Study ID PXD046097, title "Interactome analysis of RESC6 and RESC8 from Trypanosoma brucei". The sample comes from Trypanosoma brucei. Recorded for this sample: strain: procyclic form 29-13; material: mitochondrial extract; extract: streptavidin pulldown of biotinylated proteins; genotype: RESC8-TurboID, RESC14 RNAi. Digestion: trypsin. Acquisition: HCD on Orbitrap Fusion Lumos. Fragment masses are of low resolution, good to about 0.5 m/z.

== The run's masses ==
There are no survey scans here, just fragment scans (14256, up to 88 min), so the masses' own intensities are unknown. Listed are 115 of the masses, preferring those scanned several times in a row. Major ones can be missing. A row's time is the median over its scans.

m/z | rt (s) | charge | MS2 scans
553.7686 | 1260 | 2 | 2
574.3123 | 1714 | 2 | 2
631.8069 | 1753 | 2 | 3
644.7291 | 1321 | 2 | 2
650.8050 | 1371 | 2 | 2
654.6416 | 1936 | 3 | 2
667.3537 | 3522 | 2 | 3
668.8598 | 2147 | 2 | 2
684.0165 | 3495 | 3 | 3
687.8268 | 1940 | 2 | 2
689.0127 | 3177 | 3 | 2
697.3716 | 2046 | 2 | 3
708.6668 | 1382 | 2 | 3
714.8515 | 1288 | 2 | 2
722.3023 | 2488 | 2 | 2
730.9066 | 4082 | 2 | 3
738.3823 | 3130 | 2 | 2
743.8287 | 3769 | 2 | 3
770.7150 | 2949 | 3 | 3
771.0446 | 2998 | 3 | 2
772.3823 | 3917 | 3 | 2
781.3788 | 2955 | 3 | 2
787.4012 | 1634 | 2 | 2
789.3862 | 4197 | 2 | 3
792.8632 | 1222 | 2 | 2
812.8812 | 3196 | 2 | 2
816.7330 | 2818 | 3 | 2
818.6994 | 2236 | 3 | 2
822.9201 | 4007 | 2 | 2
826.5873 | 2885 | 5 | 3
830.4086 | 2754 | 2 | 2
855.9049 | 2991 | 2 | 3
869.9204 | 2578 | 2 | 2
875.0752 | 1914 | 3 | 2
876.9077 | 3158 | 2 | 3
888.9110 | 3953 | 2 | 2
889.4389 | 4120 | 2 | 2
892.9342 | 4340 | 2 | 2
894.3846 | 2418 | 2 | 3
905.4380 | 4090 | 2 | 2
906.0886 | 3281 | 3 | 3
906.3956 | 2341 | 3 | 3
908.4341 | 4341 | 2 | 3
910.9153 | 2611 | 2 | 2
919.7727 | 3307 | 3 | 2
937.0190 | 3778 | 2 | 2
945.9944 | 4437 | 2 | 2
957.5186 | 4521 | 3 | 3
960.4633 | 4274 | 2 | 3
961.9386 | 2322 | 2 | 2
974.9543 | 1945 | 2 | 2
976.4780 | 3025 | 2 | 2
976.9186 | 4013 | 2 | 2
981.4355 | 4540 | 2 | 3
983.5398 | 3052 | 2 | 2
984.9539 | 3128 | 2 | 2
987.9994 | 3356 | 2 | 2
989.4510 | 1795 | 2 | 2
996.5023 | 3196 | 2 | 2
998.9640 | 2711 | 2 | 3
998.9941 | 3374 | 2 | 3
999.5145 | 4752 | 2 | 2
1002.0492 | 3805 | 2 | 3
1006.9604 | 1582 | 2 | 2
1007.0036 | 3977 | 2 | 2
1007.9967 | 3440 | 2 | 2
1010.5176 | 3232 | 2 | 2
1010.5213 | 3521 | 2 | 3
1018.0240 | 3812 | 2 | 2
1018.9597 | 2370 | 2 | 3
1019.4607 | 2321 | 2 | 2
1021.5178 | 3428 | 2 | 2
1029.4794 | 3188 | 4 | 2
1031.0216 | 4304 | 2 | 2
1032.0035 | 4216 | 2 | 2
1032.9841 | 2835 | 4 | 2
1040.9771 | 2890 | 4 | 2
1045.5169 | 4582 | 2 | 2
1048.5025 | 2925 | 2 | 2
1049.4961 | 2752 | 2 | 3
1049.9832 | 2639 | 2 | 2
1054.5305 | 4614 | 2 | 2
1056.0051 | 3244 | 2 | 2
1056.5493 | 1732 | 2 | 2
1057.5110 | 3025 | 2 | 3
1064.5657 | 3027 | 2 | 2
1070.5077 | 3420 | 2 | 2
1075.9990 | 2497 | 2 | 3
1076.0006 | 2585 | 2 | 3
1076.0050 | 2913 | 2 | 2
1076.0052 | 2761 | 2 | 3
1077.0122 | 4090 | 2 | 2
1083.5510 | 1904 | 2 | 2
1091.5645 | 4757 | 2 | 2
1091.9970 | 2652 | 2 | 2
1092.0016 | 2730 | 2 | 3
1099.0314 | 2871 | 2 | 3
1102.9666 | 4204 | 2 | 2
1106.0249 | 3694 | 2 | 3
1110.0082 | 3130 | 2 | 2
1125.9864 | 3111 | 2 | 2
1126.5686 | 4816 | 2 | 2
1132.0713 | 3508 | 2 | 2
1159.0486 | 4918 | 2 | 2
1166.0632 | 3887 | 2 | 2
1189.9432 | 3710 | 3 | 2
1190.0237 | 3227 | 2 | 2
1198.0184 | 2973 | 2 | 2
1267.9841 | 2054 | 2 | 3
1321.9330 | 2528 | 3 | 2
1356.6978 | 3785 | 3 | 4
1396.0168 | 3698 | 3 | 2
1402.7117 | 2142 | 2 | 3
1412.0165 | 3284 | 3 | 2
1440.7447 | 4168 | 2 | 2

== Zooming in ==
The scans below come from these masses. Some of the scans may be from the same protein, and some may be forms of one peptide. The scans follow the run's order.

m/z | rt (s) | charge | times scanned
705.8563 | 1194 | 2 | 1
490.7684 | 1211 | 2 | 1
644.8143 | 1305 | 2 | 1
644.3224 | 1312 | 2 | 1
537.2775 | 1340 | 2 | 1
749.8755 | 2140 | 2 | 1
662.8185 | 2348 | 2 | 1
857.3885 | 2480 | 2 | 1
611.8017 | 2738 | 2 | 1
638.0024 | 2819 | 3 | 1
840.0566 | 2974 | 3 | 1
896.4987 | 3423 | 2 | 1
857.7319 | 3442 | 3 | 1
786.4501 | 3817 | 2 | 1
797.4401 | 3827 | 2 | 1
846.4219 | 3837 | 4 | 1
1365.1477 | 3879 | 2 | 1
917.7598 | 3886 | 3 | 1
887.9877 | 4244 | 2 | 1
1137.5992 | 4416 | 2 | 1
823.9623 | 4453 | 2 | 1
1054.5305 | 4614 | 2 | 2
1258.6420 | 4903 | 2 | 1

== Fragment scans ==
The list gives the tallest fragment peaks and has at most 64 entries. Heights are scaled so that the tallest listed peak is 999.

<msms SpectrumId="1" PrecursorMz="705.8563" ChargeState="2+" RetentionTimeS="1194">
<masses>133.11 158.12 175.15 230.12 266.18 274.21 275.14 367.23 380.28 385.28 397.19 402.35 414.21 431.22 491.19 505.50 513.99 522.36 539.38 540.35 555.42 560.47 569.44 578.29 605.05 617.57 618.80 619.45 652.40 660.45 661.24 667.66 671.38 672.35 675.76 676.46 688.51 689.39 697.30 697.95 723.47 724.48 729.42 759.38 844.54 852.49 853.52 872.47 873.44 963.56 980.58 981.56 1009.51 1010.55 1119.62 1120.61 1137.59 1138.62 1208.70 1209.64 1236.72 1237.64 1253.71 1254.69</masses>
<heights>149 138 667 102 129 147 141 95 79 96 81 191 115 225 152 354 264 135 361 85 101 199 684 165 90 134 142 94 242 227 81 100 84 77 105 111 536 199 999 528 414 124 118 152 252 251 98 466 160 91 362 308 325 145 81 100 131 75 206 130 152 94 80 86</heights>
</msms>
Identified fragments: 175.15: y1 +R, 274.21: y2 +V, 402.35: y3 +Q, 539.38: y4 +H, 652.40: y5 +I, 723.47: y6 +A, 852.49: y7 +E, 980.58: y8 +Q, 275.14: b2 +C[Carbamidomethyl]N, 431.22: b3 +R, 688.51: b5 +QE, 759.38: b6 +A, 380.28: b6²⁺, 872.47: b7 +I, 1009.51: b8 +H, 505.50: b8²⁺, 1137.59: b9 +Q, 1236.72: b10 +V, 618.80: b10²⁺, 158.12: y1-NH3, 385.28: y3-NH3, 522.36: y4-NH3, 963.56: y8-NH3, 414.21: b3-NH3, 671.38: b5-NH3, 1120.61: b9-NH3, 133.11: a1, 1119.62: y9-NH3 or b9-H2O, 697.30: parent-H2O²⁺, 540.35: y4 isotope, 689.39: b5 isotope, 724.48: y6 isotope, 853.52: y7 isotope, 873.44: b7 isotope, 1010.55: b8 isotope, 1138.62: b9 isotope, 1237.64: b10 isotope
ID: C[Carbamidomethyl]NRQEAIHQVR
Estimated confidence: 0.99
Other candidates: none in contention
Source protein: Acetyl-CoA carboxylase, putative (Tb08.10K10.720, Q57YR7)

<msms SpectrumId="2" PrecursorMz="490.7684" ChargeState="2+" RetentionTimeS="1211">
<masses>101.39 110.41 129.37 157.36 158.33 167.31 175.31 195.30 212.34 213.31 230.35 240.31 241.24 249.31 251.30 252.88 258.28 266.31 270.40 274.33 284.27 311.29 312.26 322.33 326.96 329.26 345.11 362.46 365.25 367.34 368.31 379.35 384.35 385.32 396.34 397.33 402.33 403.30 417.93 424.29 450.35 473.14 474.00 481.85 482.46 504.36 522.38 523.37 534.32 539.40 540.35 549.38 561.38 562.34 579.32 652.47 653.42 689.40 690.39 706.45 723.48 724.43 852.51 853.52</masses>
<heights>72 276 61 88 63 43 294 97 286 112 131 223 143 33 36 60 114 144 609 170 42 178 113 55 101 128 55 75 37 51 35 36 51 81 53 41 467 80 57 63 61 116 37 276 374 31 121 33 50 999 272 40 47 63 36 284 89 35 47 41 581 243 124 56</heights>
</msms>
Against scan 1, this peptide measures about 430.18 Da lighter. Recurring here: that scan's y1, y2, y3, y4, y5, y6 and y7. Moved by the same mass: scan 1's b5 to 258.28 (b2 here), b6 to 329.26 (b3 here), b8 to 579.32 (b5 here).
Identified fragments: 175.31: y1 +R, 274.33: y2 +V, 402.33: y3 +Q, 539.40: y4 +H, 270.40: y4²⁺, 652.47: y5 +I, 326.96: y5²⁺, 723.48: y6 +A, 362.46: y6²⁺, 852.51: y7 +E, 258.28: b2 +QE, 329.26: b3 +A, 579.32: b5 +IH, 384.35: y3-H2O, 385.32: y3-NH3, 522.38: y4-NH3, 706.45: y6-NH3, 240.31: b2-H2O, 311.29: b3-H2O, 424.29: b4-H2O, 561.38: b5-H2O, 562.34: b5-NH3, 689.40: b6-H2O, 690.39: b6-NH3, 481.85: parent-H2O²⁺, 403.30: y3 isotope, 523.37: y4-NH3 isotope, 540.35: y4 isotope, 653.42: y5 isotope, 724.43: y6 isotope, 853.52: y7 isotope
ID: QEAIHQVR
Estimated confidence: 0.99
Other candidates: none in contention
Source protein: Acetyl-CoA carboxylase, putative (Tb08.10K10.720, Q57YR7)

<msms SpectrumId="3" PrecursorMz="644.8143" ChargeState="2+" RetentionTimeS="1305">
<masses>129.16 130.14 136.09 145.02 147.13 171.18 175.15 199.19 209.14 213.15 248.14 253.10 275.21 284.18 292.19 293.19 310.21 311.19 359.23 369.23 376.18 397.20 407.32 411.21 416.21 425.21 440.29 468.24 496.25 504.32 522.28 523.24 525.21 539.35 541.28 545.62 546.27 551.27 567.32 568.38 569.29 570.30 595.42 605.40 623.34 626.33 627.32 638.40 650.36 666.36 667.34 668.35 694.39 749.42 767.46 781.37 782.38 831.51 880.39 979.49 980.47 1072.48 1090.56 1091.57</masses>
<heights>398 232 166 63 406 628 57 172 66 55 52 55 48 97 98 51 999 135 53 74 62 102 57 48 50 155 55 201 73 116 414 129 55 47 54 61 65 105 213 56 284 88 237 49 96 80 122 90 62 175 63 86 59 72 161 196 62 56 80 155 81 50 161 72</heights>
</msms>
Identified fragments: 147.13: y1 +K, 310.21: y2 +Y, 425.21: y3 +N[Deamidated], 522.28: y4 +P, 623.34: y5 +T, 694.39: y6 +A, 831.51: y7 +H, 416.21: y7²⁺, 1090.56: y10 +GSD, 199.19: b2 +VV, 666.36: b7, 767.46: b8 +T, 979.49: b10 +PN[Deamidated], 129.16: y1-H2O, 292.19: y2-H2O, 504.32: y4-H2O, 605.40: y5-H2O, 1072.48: y10-H2O, 440.29: b5-H2O, 749.42: b8-H2O, 171.18: a2, 567.32: a6, 638.40: a7, 595.42: y11²⁺ or b6, 136.09: immonium Y, 523.24: y4 isotope, 667.34: b7 isotope, 980.47: b10 isotope, 1091.57: y10 isotope
ID: VVGSDHATPN[Deamidated]YK
Estimated confidence: 0.99
Other candidates: none in contention
Source protein: Acetyl-CoA carboxylase, putative (Tb08.10K10.720, Q57YR7)

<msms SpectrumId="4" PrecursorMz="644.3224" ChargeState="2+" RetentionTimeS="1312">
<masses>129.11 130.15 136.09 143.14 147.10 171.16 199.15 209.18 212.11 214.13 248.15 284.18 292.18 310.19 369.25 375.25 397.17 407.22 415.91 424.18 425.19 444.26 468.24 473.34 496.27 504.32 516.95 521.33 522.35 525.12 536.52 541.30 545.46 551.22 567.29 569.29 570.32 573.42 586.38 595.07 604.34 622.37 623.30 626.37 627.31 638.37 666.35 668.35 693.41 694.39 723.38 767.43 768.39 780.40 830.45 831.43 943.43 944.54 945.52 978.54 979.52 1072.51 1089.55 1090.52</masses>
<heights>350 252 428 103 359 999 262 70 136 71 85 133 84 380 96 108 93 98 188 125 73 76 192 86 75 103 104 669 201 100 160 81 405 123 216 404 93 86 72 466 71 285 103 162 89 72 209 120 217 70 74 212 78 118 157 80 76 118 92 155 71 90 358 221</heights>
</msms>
Relative to scan 3, the neutral mass is about 0.98 Da lighter. The peaks in common include scan 3's b2, b7, b8, y1, y2 and y7²⁺.
Identified fragments: 147.10: y1 +K, 310.19: y2 +Y, 424.18: y3 +N, 521.33: y4 +P, 622.37: y5 +T, 693.41: y6 +A, 830.45: y7 +H, 415.91: y7²⁺, 945.52: y8 +D, 473.34: y8²⁺, 516.95: y9²⁺ +S, 1089.55: y10 +G, 545.46: y10²⁺, 595.07: y11²⁺ +V, 199.15: b2 +VV, 666.35: b7, 767.43: b8 +T, 978.54: b10 +PN, 129.11: y1-H2O, 292.18: y2-H2O, 407.22: y3-NH3, 504.32: y4-NH3, 604.34: y5-H2O, 1072.51: y10-NH3, 171.16: a2, 567.29: a6, 638.37: a7, 136.09: immonium Y, 522.35: y4 isotope, 623.30: y5 isotope, 694.39: y6 isotope, 768.39: b8 isotope, 831.43: y7 isotope, 979.52: b10 isotope, 1090.52: y10 isotope
ID: VVGSDHATPNYK
Estimated confidence: 0.99
Other candidates: none in contention
Source protein: Acetyl-CoA carboxylase, putative (Tb08.10K10.720, Q57YR7)

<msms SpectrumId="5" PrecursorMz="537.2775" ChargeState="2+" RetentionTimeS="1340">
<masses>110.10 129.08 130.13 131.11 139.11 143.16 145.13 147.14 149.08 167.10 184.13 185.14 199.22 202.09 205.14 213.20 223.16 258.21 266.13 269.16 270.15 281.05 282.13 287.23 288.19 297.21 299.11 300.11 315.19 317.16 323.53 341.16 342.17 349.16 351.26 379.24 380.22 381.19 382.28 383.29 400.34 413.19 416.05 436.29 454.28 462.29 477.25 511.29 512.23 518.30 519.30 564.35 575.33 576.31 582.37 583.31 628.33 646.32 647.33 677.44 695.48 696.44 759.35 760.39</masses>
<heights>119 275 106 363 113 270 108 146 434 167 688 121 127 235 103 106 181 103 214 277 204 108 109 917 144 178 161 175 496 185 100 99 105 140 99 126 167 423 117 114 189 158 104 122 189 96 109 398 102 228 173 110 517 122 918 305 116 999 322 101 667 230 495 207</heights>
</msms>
Identified fragments: 147.14: y1 +K, 381.19: y3 +M[Oxidation]S, 518.30: y4 +H, 575.33: y5 +G, 646.32: y6 +A, 759.35: y7 +I, 380.22: y7²⁺, 145.13: b2 +GS, 202.09: b3 +G, 315.19: b4 +L, 129.08: y1-H2O, 628.33: y6-H2O, 184.13: b3-H2O, 297.21: b4-H2O, 287.23: a4, 110.10: immonium H, 382.28: y3 isotope, 576.31: y5 isotope, 647.33: y6 isotope, 760.39: y7 isotope
ID: GSGLIAGHM[Oxidation]SK
Estimated confidence: 0.99
Other candidates: none in contention
Source protein: Acetyl-CoA carboxylase, putative (Tb08.10K10.720, Q57YR7)

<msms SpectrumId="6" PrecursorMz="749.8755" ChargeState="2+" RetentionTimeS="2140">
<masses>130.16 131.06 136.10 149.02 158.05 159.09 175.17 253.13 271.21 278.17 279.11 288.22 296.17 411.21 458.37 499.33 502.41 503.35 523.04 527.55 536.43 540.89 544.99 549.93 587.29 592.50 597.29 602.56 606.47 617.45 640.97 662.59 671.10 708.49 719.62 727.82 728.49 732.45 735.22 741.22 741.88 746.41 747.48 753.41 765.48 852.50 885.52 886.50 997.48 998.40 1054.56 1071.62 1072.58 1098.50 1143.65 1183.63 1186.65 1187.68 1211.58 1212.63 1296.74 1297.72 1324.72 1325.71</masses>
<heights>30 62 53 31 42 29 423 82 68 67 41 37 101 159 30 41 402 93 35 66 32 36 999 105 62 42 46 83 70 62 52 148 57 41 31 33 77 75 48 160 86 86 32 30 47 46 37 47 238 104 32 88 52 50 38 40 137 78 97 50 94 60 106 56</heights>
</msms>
Identified fragments: 175.17: y1 +R, 288.22: y2 +I, 502.41: y4 +TL, 617.45: y5 +D, 746.41: y6 +E, 544.99: y8²⁺ +WR, 602.56: y9²⁺ +D, 296.17: b3 +SAH, 411.21: b4 +D, 597.29: b5 +W, 753.41: b6 +R, 997.48: b8 +ED, 1098.50: b9 +T, 549.93: b9²⁺, 1211.58: b10 +L, 1324.72: b11 +I, 158.05: y1-NH3, 271.21: y2-NH3, 728.49: y6-H2O, 885.52: y7-NH3, 1071.62: y8-NH3, 1186.65: y9-NH3, 278.17: b3-H2O, 131.06: a2, 1183.63: a10, 1296.74: a11, 741.22: parent-H2O²⁺, 503.35: y4 isotope, 747.48: y6 isotope, 998.40: b8 isotope, 1072.58: y8-NH3 isotope, 1187.68: y9-NH3 isotope, 1212.63: b10 isotope, 1325.71: b11 isotope
ID: SAHDWREDTLIR
Estimated confidence: 0.99
Other candidates: none in contention
Source protein: Acetyl-CoA carboxylase, putative (Tb08.10K10.720, Q57YR7)

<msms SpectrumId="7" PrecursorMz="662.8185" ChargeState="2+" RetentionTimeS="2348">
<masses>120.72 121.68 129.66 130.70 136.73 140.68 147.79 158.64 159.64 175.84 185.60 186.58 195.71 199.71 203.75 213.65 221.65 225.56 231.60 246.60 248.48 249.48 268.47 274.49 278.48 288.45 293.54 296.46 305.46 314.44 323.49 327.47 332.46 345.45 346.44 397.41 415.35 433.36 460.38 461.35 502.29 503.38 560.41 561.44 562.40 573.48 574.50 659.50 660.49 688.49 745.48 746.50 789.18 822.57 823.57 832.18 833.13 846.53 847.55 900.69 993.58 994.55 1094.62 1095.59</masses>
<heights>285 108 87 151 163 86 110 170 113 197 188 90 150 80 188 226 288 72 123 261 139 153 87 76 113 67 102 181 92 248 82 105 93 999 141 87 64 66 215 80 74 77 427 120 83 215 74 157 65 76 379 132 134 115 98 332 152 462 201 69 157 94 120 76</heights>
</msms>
Identified fragments: 345.45: y3 +PTK, 460.38: y4 +D, 573.48: y5 +I, 688.49: y6 +D, 745.48: y7 +G, 846.53: y8 +T, 993.58: y9 +F, 1094.62: y10 +T, 574.50: y5 isotope, 746.50: y7 isotope, 847.55: y8 isotope, 994.55: y9 isotope, 1095.59: y10 isotope
ID: ETTFTGDIDPTK
Estimated confidence: 0.99
Other candidates: none in contention
Source protein: Acetyl-CoA carboxylase, putative (Tb08.10K10.720, Q57YR7)

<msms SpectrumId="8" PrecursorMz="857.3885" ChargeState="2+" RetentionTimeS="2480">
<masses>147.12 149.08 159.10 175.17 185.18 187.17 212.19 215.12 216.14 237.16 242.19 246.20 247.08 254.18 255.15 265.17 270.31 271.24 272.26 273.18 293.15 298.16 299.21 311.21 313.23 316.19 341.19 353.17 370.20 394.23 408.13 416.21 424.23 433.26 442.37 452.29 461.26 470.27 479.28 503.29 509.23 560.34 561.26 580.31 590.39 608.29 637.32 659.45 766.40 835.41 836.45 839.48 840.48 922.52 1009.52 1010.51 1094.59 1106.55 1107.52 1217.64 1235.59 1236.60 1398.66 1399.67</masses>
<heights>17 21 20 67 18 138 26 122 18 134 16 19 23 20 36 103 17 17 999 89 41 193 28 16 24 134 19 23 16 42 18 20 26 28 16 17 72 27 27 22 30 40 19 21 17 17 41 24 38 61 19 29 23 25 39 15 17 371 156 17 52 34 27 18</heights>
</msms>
Identified fragments: 175.17: y1 +R, 272.26: y2 +P, 637.32: y5 +SYD, 766.40: y6 +E, 433.26: y7²⁺ +V, 922.52: y8 +G, 1009.52: y9 +S, 1106.55: y10 +P, 1235.59: y11 +E, 1398.66: y12 +Y, 215.12: b2 +DV, 316.19: b3 +T, 479.28: b4 +Y, 608.29: b5 +E, 255.15: y2-NH3, 424.23: y7-H2O²⁺, 298.16: b3-H2O, 461.26: b4-H2O, 187.17: a2, 580.31: a5, 1010.51: y9 isotope, 1107.52: y10 isotope, 1236.60: y11 isotope, 1399.67: y12 isotope
ID: DVTYEPSGVESYDPR
Estimated confidence: 0.99
Other candidates: none in contention
Source protein: Acetyl-CoA carboxylase, putative (Tb08.10K10.720, Q57YR7)

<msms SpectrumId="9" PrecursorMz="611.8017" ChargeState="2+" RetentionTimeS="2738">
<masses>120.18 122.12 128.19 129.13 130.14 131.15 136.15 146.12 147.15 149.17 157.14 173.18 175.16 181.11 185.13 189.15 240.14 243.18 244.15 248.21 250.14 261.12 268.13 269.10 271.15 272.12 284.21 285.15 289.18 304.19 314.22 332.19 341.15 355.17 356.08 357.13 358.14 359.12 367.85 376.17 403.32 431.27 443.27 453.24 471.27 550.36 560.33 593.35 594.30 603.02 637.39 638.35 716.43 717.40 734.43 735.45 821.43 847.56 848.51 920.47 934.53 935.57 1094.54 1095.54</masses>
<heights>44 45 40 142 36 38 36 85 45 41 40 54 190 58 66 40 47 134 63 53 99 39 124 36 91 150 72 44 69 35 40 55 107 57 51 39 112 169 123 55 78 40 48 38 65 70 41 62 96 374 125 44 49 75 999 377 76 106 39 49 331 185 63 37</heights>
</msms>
Identified fragments: 175.16: y1 +R, 304.19: y2 +E, 403.32: y3 +V, 550.36: y4 +F, 637.39: y5 +S, 734.43: y6 +P, 367.85: y6²⁺, 847.56: y7 +L, 934.53: y8 +S, 1094.54: y9 +C[Carbamidomethyl], 289.18: b2 +QC[Carbamidomethyl], 376.17: b3 +S, 157.14: y1-H2O, 716.43: y6-H2O, 717.40: y6-NH3, 271.15: b2-H2O, 272.12: b2-NH3, 358.14: b3-H2O, 359.12: b3-NH3, 471.27: b4-H2O, 261.12: a2, 603.02: parent-H2O²⁺, 120.18: immonium F, 638.35: y5 isotope, 735.45: y6 isotope, 848.51: y7 isotope, 935.57: y8 isotope, 1095.54: y9 isotope
ID: QC[Carbamidomethyl]SLPSFVER
Estimated confidence: 0.99
Other candidates: none in contention
Source protein: Acetyl-CoA carboxylase, putative (Tb08.10K10.720, Q57YR7)

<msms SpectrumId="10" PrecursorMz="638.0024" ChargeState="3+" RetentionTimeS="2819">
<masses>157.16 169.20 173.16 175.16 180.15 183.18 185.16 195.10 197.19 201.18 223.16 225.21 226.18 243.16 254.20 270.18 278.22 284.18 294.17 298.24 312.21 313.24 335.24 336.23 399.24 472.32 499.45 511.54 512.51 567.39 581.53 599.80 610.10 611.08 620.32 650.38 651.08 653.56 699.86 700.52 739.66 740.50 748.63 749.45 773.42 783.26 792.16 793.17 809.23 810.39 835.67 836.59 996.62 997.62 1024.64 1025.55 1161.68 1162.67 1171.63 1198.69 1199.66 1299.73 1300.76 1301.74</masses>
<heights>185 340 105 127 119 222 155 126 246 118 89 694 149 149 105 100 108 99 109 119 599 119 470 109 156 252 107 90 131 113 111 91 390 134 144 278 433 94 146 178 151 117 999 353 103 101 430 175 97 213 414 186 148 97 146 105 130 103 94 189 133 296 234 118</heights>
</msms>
Identified fragments: 278.22: y2 +MK, 335.24: y3 +G, 472.32: y4 +H, 810.39: y7 +PQL, 1198.69: y10 +TMR, 599.80: y10²⁺, 1299.73: y11 +T, 650.38: y11²⁺, 699.86: y12²⁺ +V, 748.63: y13²⁺ +P, 792.16: y14²⁺ +S, 835.67: y15²⁺ +S, 243.16: b2 +[Acetyl]-SL, 567.39: y5-H2O, 225.21: b2-H2O, 312.21: b3-H2O, 399.24: b4-H2O or b8-H2O²⁺, 1300.76: y11 isotope
ID: [Acetyl]-SLSSPVTTMRPQLHGMK
Estimated confidence: 0.99
Other candidates: none in contention
Source protein: Acetyl-CoA carboxylase, putative (Tb08.10K10.720, Q57YR7)

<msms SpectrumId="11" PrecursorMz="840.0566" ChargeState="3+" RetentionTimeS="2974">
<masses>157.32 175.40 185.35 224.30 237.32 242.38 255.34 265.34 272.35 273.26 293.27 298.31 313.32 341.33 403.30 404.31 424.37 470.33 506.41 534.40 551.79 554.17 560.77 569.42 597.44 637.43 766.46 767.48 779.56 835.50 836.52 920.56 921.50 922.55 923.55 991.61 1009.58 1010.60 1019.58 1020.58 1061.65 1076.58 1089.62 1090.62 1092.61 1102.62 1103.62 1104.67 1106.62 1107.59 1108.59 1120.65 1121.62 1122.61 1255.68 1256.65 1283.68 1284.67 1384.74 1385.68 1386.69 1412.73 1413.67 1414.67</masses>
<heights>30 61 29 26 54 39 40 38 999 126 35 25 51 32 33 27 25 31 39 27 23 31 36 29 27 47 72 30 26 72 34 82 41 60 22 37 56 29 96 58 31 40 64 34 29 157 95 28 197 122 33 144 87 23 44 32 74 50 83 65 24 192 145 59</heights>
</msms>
Against scan 8, the neutral mass is about 804.39 Da heavier. The peaks in common include that scan's y2, y5, y6, y8, y9 and y10. Moved by the same mass: that scan's b2 to 1019.58 (b9 here), b3 to 1120.65 (b10 here), b4 to 1283.68 (b11 here), b5 to 1412.73 (b12 here).
Identified fragments: 272.35: y2 +PR, 637.43: y5 +SYD, 766.46: y6 +E, 922.55: y8 +GV, 1009.58: y9 +S, 1106.62: y10 +P, 534.40: b5, 920.56: b8 +DRD, 1019.58: b9 +V, 1120.65: b10 +T, 1283.68: b11 +Y, 1412.73: b12 +E, 157.32: y1-H2O, 255.34: y2-NH3, 1102.62: b10-H2O, 506.41: a5, 1092.61: a10, 1384.74: a12, 767.48: y6 isotope, 921.50: b8 isotope, 923.55: y8 isotope, 1010.60: y9 isotope, 1020.58: b9 isotope, 1107.59: y10 isotope, 1121.62: b10 isotope, 1284.67: b11 isotope, 1413.67: b12 isotope
ID: [Gln->pyro-Glu]-QPDPIDRDVTYEPSGVESYDPR
Estimated confidence: 0.99
Other candidates: none in contention
Source protein: Acetyl-CoA carboxylase, putative (Tb08.10K10.720, Q57YR7)

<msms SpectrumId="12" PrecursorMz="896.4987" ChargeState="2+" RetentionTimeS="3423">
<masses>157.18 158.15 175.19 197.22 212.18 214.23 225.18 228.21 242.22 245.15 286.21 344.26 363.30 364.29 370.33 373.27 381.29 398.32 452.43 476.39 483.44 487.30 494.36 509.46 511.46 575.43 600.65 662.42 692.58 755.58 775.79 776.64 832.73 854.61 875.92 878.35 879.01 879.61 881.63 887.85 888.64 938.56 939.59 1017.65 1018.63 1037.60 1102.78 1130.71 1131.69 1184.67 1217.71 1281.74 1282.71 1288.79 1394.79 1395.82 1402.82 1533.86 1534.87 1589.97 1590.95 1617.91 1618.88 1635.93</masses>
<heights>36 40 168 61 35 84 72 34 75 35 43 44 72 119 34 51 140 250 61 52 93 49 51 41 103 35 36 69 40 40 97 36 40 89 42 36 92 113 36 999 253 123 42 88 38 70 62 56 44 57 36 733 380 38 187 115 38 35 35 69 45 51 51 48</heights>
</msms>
Identified fragments: 175.19: y1 +R, 575.43: y6, 662.42: y7 +S, 938.56: y9 +YI, 1037.60: y10 +V, 1184.67: y11 +F, 1281.74: y12 +P, 1394.79: y13 +I, 775.79: y14²⁺ +R, 832.73: y15²⁺ +L, 242.22: b2 +QL, 398.32: b3 +R, 511.46: b4 +I, 755.58: b6 +PF, 854.61: b7 +V, 1017.65: b8 +Y, 1130.71: b9 +I, 1217.71: b10 +S, 1288.79: b11 +A, 1402.82: b12 +N, 1617.91: b15 +SGA, 157.18: y1-H2O, 158.15: y1-NH3, 228.21: y2-H2O, 286.21: y3-NH3, 373.27: y4-NH3, 487.30: y5-NH3, 1533.86: y14-NH3, 225.18: b2-NH3, 381.29: b3-NH3, 494.36: b4-NH3, 214.23: a2, 370.33: a3, 483.44: a4, 1102.78: a9, 1589.97: a15, 887.85: parent-H2O²⁺, 939.59: y9 isotope, 1018.63: b8 isotope, 1131.69: b9 isotope, 1282.71: y12 isotope, 1395.82: y13 isotope, 1534.87: y14-NH3 isotope, 1618.88: b15 isotope
ID: QLRIPFVYISANSGAR
Estimated confidence: 0.99
Other candidates: none in contention
Source protein: Acetyl-CoA carboxylase, putative (Tb08.10K10.720, Q57YR7)

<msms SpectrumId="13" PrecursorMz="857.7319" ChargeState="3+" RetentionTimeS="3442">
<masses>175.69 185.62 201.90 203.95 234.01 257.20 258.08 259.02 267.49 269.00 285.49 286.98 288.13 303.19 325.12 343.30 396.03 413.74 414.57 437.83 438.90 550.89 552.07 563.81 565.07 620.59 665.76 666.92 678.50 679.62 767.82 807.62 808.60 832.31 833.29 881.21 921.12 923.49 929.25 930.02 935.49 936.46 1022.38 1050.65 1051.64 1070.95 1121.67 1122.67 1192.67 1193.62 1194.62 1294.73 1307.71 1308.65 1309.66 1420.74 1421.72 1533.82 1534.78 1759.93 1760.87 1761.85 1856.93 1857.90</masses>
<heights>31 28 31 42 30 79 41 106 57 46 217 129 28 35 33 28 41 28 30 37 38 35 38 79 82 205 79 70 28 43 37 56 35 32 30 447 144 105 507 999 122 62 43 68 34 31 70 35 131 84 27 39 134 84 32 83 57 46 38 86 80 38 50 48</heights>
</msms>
Identified fragments: 1193.62: y10, 767.82: y13²⁺ +LLD, 832.31: y14²⁺ +E, 881.21: y15²⁺ +P, 929.25: y16²⁺ +P, 1070.95: y18²⁺ +PW, 1194.62: y10 isotope
ID: EATEPWPPELLDAADKEDQ[Deamidated]MER
Estimated confidence: 0.85
Other candidates: another sequence or form, probability 0.15
Source protein: Acetyl-CoA carboxylase, putative (Tb08.10K10.720, Q57YR7)

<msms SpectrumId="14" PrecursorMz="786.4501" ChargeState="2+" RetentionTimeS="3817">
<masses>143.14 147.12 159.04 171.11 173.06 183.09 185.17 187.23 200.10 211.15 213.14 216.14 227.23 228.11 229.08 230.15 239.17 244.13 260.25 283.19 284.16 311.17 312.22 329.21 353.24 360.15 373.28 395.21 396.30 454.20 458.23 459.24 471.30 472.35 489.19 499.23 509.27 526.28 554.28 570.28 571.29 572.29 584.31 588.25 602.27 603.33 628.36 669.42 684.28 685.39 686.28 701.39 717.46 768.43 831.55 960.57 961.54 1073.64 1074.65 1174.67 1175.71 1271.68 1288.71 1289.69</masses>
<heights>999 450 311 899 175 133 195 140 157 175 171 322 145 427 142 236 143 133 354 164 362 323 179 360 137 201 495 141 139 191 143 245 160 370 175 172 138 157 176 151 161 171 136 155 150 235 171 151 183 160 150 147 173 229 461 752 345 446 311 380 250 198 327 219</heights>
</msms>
Identified fragments: 147.12: y1 +K, 260.25: y2 +L, 373.28: y3 +L, 472.35: y4 +V, 603.33: y5 +M, 717.46: y6 +N, 831.55: y7 +N, 960.57: y8 +E, 1073.64: y9 +L, 1174.67: y10 +T, 1288.71: y11 +N, 701.39: y12²⁺ +L, 171.11: b2 +AV, 284.16: b3 +L, 499.23: b5 +NT, 1271.68: y11-NH3, 143.14: a2, 471.30: a5, 584.31: a6, 961.54: y8 isotope, 1074.65: y9 isotope, 1175.71: y10 isotope, 1289.69: y11 isotope
ID: AVLNTLENNMVLLK
Estimated confidence: 0.99
Other candidates: none in contention
Source protein: Acetyl-CoA carboxylase, putative (Tb08.10K10.720, Q57YR7)

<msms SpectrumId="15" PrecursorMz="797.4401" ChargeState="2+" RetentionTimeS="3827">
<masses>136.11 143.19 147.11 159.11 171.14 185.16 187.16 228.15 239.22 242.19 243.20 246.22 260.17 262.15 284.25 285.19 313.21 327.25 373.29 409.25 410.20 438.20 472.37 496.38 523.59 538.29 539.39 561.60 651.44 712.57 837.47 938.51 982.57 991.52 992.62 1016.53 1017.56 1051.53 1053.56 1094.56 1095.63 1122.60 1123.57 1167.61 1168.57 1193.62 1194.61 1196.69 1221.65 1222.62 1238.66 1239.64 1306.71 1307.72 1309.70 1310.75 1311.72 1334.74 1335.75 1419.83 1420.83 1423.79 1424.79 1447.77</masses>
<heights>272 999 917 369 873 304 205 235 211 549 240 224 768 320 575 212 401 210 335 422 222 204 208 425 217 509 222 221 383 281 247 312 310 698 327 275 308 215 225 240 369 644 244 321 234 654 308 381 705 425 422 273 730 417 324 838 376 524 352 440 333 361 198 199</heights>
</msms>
Compared with scan 14, this peptide measures about 21.98 Da heavier. The peaks in common include scan 14's b2, b3, y1, y2, y3 and y4. Shifted by that mass, divided by the ion's charge: scan 14's y8 to 982.57, y9 to 1095.63, y10 to 1196.69, y11 to 1310.75, y12²⁺ to 712.57.
Identified fragments: 147.11: y1 +K, 260.17: y2 +L, 373.29: y3 +L, 472.37: y4 +V, 982.57: y8, 1095.63: y9 +L, 1196.69: y10 +T, 1310.75: y11 +N, 1423.79: y12 +L, 712.57: y12²⁺, 171.14: b2 +AV, 284.25: b3 +L, 991.52: b9, 1122.60: b10 +M, 1221.65: b11 +V, 1334.74: b12 +L, 1447.77: b13 +L, 242.19: y2-H2O, 143.19: a2, 1094.56: a10, 992.62: b9 isotope, 1123.57: b10 isotope, 1222.62: b11 isotope, 1311.72: y11 isotope, 1335.75: b12 isotope, 1424.79: y12 isotope
ID: AVLNTLENNMVLLK plus a sodium ion in place of a proton (+21.982 Da), site not determined
Estimated confidence: 0.90
Other candidates: none in contention
Source protein: Acetyl-CoA carboxylase, putative (Tb08.10K10.720, Q57YR7)

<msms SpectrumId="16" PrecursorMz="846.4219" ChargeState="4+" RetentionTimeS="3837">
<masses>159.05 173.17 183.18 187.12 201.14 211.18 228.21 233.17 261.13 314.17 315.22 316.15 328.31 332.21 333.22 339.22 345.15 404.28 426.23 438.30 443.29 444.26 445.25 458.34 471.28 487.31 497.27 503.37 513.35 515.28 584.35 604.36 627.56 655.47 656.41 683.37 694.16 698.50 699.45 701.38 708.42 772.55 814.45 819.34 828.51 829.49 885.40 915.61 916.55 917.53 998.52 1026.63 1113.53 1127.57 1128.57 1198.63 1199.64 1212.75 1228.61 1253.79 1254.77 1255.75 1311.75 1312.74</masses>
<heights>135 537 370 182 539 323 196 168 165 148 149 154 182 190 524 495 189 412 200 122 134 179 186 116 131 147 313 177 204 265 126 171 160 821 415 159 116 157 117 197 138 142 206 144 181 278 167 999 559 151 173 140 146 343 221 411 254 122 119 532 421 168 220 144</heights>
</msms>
Identified fragments: 332.21: y3 +NAK, 445.25: y4 +L, 655.47: y6 +PL, 915.61: y8 +PY, 458.34: y8²⁺, 1253.79: y11 +PLQ, 627.56: y11²⁺, 828.51: y14²⁺ +EC[Carbamidomethyl]I, 201.14: b2 +SL, 1127.57: b11, 1198.63: b12 +A, 1311.75: b13 +I, 315.22: y3-NH3, 1026.63: y9-NH3, 183.18: b2-H2O, 173.17: a2, 314.17: b3 or y3-H2O, 656.41: y6 isotope, 916.55: y8 isotope, 1199.64: b12 isotope, 1254.77: y11 isotope, 1312.74: b13 isotope
ID: SLLPSRGDEGDAIDDGEEC[Carbamidomethyl]IPLQPYPLLNAK
Estimated confidence: 0.90
Other candidates: none in contention
Source protein: Acetyl-CoA carboxylase, putative (Tb08.10K10.720, Q57YR7)

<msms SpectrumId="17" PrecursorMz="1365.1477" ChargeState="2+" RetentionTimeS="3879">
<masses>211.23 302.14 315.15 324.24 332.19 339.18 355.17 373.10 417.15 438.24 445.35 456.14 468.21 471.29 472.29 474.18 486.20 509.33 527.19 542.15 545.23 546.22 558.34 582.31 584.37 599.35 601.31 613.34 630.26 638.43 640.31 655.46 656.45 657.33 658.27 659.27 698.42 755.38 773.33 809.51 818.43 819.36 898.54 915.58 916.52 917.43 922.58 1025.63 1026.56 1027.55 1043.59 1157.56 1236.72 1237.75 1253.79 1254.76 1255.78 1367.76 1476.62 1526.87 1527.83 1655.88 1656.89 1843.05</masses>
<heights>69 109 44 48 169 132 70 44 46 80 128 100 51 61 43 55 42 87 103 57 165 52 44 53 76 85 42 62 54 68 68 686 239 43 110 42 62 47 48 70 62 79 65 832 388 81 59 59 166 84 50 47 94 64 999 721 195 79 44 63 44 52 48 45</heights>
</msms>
Compared with scan 16, this peptide measures about 653.38 Da lighter. Shared peaks include scan 16's y3, y4, y6, y8 and y11. Moved by the same mass: that scan's b11 to 474.18 (b5 here), b12 to 545.23 (b6 here), b13 to 658.27 (b7 here).
Identified fragments: 332.19: y3 +NAK, 445.35: y4 +L, 558.34: y5 +L, 655.46: y6 +P, 818.43: y7 +Y, 915.58: y8 +P, 1043.59: y9 +Q, 1253.79: y11 +PL, 1526.87: y13 +C[Carbamidomethyl]I, 1655.88: y14 +E, 302.14: b3 +GDE, 474.18: b5 +GD, 545.23: b6 +A, 658.27: b7 +I, 773.33: b8 +D, 1476.62: b14, 315.15: y3-NH3, 638.43: y6-NH3, 898.54: y8-NH3, 1025.63: y9-H2O, 1026.56: y9-NH3, 1236.72: y11-NH3, 456.14: b5-H2O, 527.19: b6-H2O, 640.31: b7-H2O, 755.38: b8-H2O, 630.26: a7, 546.22: b6 isotope, 656.45: y6 isotope, 659.27: b7 isotope, 916.52: y8 isotope, 1027.55: y9-NH3 isotope, 1237.75: y11-NH3 isotope, 1254.76: y11 isotope, 1527.83: y13 isotope, 1656.89: y14 isotope
ID: GDEGDAIDDGEEC[Carbamidomethyl]IPLQPYPLLNAK
Estimated confidence: 0.99
Other candidates: none in contention
Source protein: Acetyl-CoA carboxylase, putative (Tb08.10K10.720, Q57YR7)

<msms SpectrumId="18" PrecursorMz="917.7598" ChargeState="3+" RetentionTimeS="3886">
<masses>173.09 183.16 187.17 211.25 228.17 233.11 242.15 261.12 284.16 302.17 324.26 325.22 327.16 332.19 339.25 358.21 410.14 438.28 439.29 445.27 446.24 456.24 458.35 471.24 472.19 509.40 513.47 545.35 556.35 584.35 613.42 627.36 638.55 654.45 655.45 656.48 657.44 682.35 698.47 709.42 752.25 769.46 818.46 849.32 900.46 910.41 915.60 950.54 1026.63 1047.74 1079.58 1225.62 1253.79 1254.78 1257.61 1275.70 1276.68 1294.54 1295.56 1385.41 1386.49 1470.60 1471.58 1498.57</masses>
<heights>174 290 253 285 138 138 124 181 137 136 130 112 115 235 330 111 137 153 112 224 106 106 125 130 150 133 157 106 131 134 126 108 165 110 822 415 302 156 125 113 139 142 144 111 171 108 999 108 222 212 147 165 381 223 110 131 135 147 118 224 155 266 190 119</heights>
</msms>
Compared with scan 17, the neutral mass is about 21.98 Da heavier. Recurring here: that scan's b3, b6, y3, y4, y6, y7, y8 and y11. Shifted by that mass: scan 17's b14 to 1498.57.
Identified fragments: 332.19: y3 +NAK, 445.27: y4 +L, 655.45: y6 +PL, 818.46: y7 +Y, 915.60: y8 +P, 458.35: y8²⁺, 1253.79: y11 +PLQ, 627.36: y11²⁺, 1047.74: y18²⁺, 1225.62: y22²⁺, 173.09: b2 +GD, 302.17: b3 +E, 545.35: b6 +GDA, 910.41: b9 +ID[Cation:Na]D, 613.42: b12²⁺ +GEE, 1385.41: b13 +C[Carbamidomethyl], 1498.57: b14 +I, 1026.63: y9-NH3, 284.16: b3-H2O, 656.48: y6 isotope, 1254.78: y11 isotope, 1386.49: b13 isotope
ID: GDEGDAIDDGEEC[Carbamidomethyl]IPLQPYPLLNAK with a sodium ion in place of a proton (+21.982 Da); the site is not settled
Estimated confidence: 0.90
Other candidates: none in contention
Source protein: Acetyl-CoA carboxylase, putative (Tb08.10K10.720, Q57YR7)

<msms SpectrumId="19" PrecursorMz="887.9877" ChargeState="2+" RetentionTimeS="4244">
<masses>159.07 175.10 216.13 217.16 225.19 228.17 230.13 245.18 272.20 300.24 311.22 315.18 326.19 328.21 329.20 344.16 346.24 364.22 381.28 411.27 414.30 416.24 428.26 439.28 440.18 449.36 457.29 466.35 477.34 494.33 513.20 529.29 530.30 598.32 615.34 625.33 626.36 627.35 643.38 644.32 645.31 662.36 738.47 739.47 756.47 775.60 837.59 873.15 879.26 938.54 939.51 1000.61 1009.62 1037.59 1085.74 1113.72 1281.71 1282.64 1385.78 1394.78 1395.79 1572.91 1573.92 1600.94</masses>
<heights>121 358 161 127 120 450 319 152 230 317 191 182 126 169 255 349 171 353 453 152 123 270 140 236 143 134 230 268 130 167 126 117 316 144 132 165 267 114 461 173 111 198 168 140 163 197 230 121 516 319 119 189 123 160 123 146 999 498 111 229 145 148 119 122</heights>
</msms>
Relative to scan 12, this peptide measures about 17.02 Da lighter. Shared peaks include that scan's y1, y7, y9, y10, y12 and y13. Shifted by that mass: scan 12's b2 to 225.19, b3 to 381.28, b4 to 494.33, b6 to 738.47, b7 to 837.59.
Identified fragments: 175.10: y1 +R, 662.36: y7, 775.60: y8 +I, 938.54: y9 +Y, 1037.59: y10 +V, 1281.71: y12 +PF, 1394.78: y13 +I, 225.19: b2 +[Gln->pyro-Glu]-QL, 381.28: b3 +R, 494.33: b4 +I, 738.47: b6 +PF, 837.59: b7 +V, 1000.61: b8 +Y, 1113.72: b9 +I, 1385.78: b12 +SAN, 1600.94: b15 +SGA, 228.17: y2-H2O, 364.22: b3-NH3, 477.34: b4-NH3, 466.35: a4, 1085.74: a9, 1572.91: a15, 879.26: parent-H2O²⁺, 939.51: y9 isotope, 1282.64: y12 isotope, 1395.79: y13 isotope
ID: [Gln->pyro-Glu]-QLRIPFVYISANSGAR
Estimated confidence: 0.99
Other candidates: none in contention
Source protein: Acetyl-CoA carboxylase, putative (Tb08.10K10.720, Q57YR7)

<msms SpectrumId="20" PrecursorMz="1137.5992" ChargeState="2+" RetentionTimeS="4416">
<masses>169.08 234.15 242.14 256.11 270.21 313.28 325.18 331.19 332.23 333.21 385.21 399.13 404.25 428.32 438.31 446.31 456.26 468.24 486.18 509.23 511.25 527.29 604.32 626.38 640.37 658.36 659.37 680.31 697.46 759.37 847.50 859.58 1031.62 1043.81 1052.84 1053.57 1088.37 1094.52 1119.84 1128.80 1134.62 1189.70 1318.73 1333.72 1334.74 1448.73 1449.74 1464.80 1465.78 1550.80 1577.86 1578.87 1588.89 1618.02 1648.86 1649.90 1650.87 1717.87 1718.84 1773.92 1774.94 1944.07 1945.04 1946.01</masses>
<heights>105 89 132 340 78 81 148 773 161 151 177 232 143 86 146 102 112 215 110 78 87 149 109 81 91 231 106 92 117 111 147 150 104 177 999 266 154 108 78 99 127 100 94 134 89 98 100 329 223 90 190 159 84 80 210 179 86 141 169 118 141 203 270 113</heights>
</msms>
Identified fragments: 234.15: y2 +SK, 331.19: y3 +P, 446.31: y4 +D, 658.36: y6 +PD, 759.37: y7 +T, 1094.52: y10 +AE[Cation:Na]I, 1464.80: y14, 1577.86: y15 +L, 1648.86: y16 +A, 1052.84: y21²⁺, 1088.37: y22²⁺ +A, 325.18: b4, 626.38: b7 +STI, 697.46: b8 +A, 1944.07: b20, 313.28: y3-H2O, 640.37: y6-H2O, 1588.89: a17, 1128.80: parent-H2O²⁺, 659.37: y6 isotope, 1465.78: y14 isotope, 1578.87: y15 isotope, 1649.90: y16 isotope, 1945.04: b20 isotope
ID: VAPGSTIALGTLVAEITPDDPSK with a sodium ion in place of a proton (+21.982 Da); the site is not settled
Estimated confidence: 0.90
Other candidates: none in contention
Source protein: Acetyl-CoA carboxylase, putative (Tb08.10K10.720, Q57YR7)

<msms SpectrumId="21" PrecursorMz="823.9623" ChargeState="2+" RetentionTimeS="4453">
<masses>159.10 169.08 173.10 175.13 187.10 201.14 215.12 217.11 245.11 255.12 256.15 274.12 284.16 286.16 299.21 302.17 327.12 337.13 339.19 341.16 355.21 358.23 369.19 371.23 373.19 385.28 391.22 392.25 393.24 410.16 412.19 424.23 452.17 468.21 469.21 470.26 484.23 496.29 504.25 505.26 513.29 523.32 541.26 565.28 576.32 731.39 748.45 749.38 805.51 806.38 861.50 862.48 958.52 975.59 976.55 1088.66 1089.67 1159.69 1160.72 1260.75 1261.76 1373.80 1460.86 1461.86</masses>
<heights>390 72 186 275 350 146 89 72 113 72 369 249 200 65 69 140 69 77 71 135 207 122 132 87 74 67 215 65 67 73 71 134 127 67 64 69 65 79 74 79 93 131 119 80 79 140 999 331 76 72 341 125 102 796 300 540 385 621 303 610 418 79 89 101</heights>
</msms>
Identified fragments: 175.13: y1 +R, 391.22: y3 +SE, 504.25: y4 +I, 748.45: y6 +PF, 861.50: y7 +L, 975.59: y8 +N, 1088.66: y9 +L, 1159.69: y10 +A, 1260.75: y11 +T, 1373.80: y12 +L, 1460.86: y13 +S, 187.10: b2 +SV, 274.12: b3 +S, 286.16: y2-H2O, 373.19: y3-H2O, 958.52: y8-NH3, 169.08: b2-H2O, 256.15: b3-H2O, 369.19: b4-H2O, 470.26: b5-H2O, 541.26: b6-H2O, 159.10: a2, 731.39: y6-NH3 or y13²⁺, 392.25: y3 isotope, 749.38: y6 isotope, 862.48: y7 isotope, 976.55: y8 isotope, 1089.67: y9 isotope, 1160.72: y10 isotope, 1261.76: y11 isotope, 1461.86: y13 isotope
ID: SVSLTALNLPFISER
Estimated confidence: 0.99
Other candidates: none in contention
Source protein: Acetyl-CoA carboxylase, putative (Tb08.10K10.720, Q57YR7)

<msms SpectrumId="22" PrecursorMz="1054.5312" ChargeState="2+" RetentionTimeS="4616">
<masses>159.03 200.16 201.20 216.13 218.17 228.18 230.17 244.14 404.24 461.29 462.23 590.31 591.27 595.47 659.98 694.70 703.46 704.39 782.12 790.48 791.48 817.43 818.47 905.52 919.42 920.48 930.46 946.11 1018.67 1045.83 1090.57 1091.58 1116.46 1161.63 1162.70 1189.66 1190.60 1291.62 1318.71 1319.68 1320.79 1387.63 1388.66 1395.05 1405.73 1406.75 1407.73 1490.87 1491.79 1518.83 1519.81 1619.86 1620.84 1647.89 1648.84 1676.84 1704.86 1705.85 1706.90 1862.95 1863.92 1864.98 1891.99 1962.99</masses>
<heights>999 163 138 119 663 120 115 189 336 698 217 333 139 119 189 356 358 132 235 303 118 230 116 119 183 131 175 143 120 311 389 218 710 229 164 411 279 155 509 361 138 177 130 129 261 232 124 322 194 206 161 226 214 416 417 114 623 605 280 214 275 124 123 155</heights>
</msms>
Identified fragments: 218.17: y2 +AK, 404.24: y3 +W, 461.29: y4 +G, 590.31: y5 +E, 703.46: y6 +L, 790.48: y7 +S, 919.42: y8 +E, 1018.67: y9 +V, 1291.62: y11 +SW, 1406.75: y12 +D, 782.12: y13²⁺ +R, 817.43: b7, 1090.57: b9 +SW, 1189.66: b10 +V, 595.47: b10²⁺, 1318.71: b11 +E, 659.98: b11²⁺, 1405.73: b12 +S, 1518.83: b13 +L, 1647.89: b14 +E, 1704.86: b15 +G, 946.11: b16²⁺ +W, 200.16: y2-H2O, 1387.63: b12-H2O, 1161.63: a10, 1619.86: a14, 1676.84: a15, 1862.95: a16, 1045.83: parent-H2O²⁺, 159.03: immonium W, 462.23: y4 isotope, 591.27: y5 isotope, 704.39: y6 isotope, 791.48: y7 isotope, 818.47: b7 isotope, 920.48: y8 isotope, 1091.58: b9 isotope, 1190.60: b10 isotope, 1319.68: b11 isotope, 1407.73: y12 isotope, 1519.81: b13 isotope, 1648.84: b14 isotope, 1705.85: b15 isotope
ID: LGLFDRDSWVESLEGWAK
Estimated confidence: 0.99
Other candidates: none in contention
Source protein: Acetyl-CoA carboxylase, putative (Tb08.10K10.720, Q57YR7)

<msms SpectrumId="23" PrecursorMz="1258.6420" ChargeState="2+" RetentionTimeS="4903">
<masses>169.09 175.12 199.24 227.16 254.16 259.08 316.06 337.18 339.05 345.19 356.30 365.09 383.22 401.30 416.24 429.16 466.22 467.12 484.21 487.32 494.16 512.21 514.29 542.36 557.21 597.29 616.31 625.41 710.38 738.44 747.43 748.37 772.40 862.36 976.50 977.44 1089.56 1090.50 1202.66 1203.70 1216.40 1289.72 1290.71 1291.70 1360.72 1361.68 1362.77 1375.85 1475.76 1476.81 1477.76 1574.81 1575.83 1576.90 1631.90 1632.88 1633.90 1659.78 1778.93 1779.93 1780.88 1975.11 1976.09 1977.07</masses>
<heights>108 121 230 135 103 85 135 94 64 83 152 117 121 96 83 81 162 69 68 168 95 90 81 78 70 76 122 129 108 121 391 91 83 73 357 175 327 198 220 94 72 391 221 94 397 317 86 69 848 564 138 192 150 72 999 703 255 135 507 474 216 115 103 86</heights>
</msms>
Identified fragments: 175.12: y1 +R, 345.19: y3 +AV, 416.24: y4 +A, 487.32: y5 +A, 616.31: y6 +E, 747.43: y7 +M, 862.36: y8 +D, 976.50: y9 +N, 1089.56: y10 +I, 1202.66: y11 +I, 1289.72: y12 +S, 1360.72: y13 +A, 1475.76: y14 +D, 1574.81: y15 +V, 1631.90: y16 +G, 1778.93: y17 +F, 1975.11: y19 +PV, 227.16: b2 +II, 356.30: b3 +E, 542.36: b5 +EG, 738.44: b7 +PV, 199.24: a2, 514.29: a5, 710.38: a7, 748.37: y7 isotope, 977.44: y9 isotope, 1090.50: y10 isotope, 1203.70: y11 isotope, 1290.71: y12 isotope, 1361.68: y13 isotope, 1476.81: y14 isotope, 1575.83: y15 isotope, 1632.88: y16 isotope, 1779.93: y17 isotope, 1976.09: y19 isotope
ID: IIEEGPVFGVDASIINDMEAAAVR
Estimated confidence: 0.99
Other candidates: none in contention
Source protein: Acetyl-CoA carboxylase, putative (Tb08.10K10.720, Q57YR7)

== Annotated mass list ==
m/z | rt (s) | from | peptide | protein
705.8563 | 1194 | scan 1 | C[Carbamidomethyl]NRQEAIHQVR | Tb08.10K10.720
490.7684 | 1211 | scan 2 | QEAIHQVR | Tb08.10K10.720
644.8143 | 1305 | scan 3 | VVGSDHATPN[Deamidated]YK | Tb08.10K10.720
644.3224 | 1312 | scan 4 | VVGSDHATPNYK | Tb08.10K10.720
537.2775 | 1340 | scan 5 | GSGLIAGHM[Oxidation]SK | Tb08.10K10.720
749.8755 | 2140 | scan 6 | SAHDWREDTLIR | Tb08.10K10.720
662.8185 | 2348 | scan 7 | ETTFTGDIDPTK | Tb08.10K10.720
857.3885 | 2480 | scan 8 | DVTYEPSGVESYDPR | Tb08.10K10.720
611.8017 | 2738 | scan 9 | QC[Carbamidomethyl]SLPSFVER | Tb08.10K10.720
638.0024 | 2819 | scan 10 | [Acetyl]-SLSSPVTTMRPQLHGMK | Tb08.10K10.720
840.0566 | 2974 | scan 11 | [Gln->pyro-Glu]-QPDPIDRDVTYEPSGVESYDPR | Tb08.10K10.720
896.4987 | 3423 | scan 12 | QLRIPFVYISANSGAR | Tb08.10K10.720
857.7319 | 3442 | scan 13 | EATEPWPPELLDAADKEDQ[Deamidated]MER | Tb08.10K10.720
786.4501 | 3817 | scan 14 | AVLNTLENNMVLLK | Tb08.10K10.720
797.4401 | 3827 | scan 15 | AVLNTLENNMVLLK and a sodium ion in place of a proton (+21.982 Da), position not fixed by the fragments | Tb08.10K10.720
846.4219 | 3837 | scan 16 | SLLPSRGDEGDAIDDGEEC[Carbamidomethyl]IPLQPYPLLNAK | Tb08.10K10.720
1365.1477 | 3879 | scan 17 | GDEGDAIDDGEEC[Carbamidomethyl]IPLQPYPLLNAK | Tb08.10K10.720
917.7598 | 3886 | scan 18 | GDEGDAIDDGEEC[Carbamidomethyl]IPLQPYPLLNAK plus a sodium ion in place of a proton (+21.982 Da), site not determined | Tb08.10K10.720
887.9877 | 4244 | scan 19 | [Gln->pyro-Glu]-QLRIPFVYISANSGAR | Tb08.10K10.720
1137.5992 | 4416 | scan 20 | VAPGSTIALGTLVAEITPDDPSK and a sodium ion in place of a proton (+21.982 Da), position not fixed by the fragments | Tb08.10K10.720
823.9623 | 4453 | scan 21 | SVSLTALNLPFISER | Tb08.10K10.720
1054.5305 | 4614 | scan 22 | LGLFDRDSWVESLEGWAK | Tb08.10K10.720
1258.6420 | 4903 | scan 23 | IIEEGPVFGVDASIINDMEAAAVR | Tb08.10K10.720

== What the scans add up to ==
- Scans 1, 2, 3, 4, 5, 6, 7, 8, 9, 10, 11, 12, 13, 14, 15, 16, 17, 18, 19, 20, 21, 22 and 23: 19 peptides of Acetyl-CoA carboxylase, putative (Tb08.10K10.720, Q57YR7). These scans cover residues 2-18, 294-317, 653-664, 714-736, 742-763, 809-835, 857-867, 894-907, 937-946, 1143-1154, 1393-1423, 1556-1571, 1652-1662, 1773-1794 and 1804-1821 of its 2181 residues.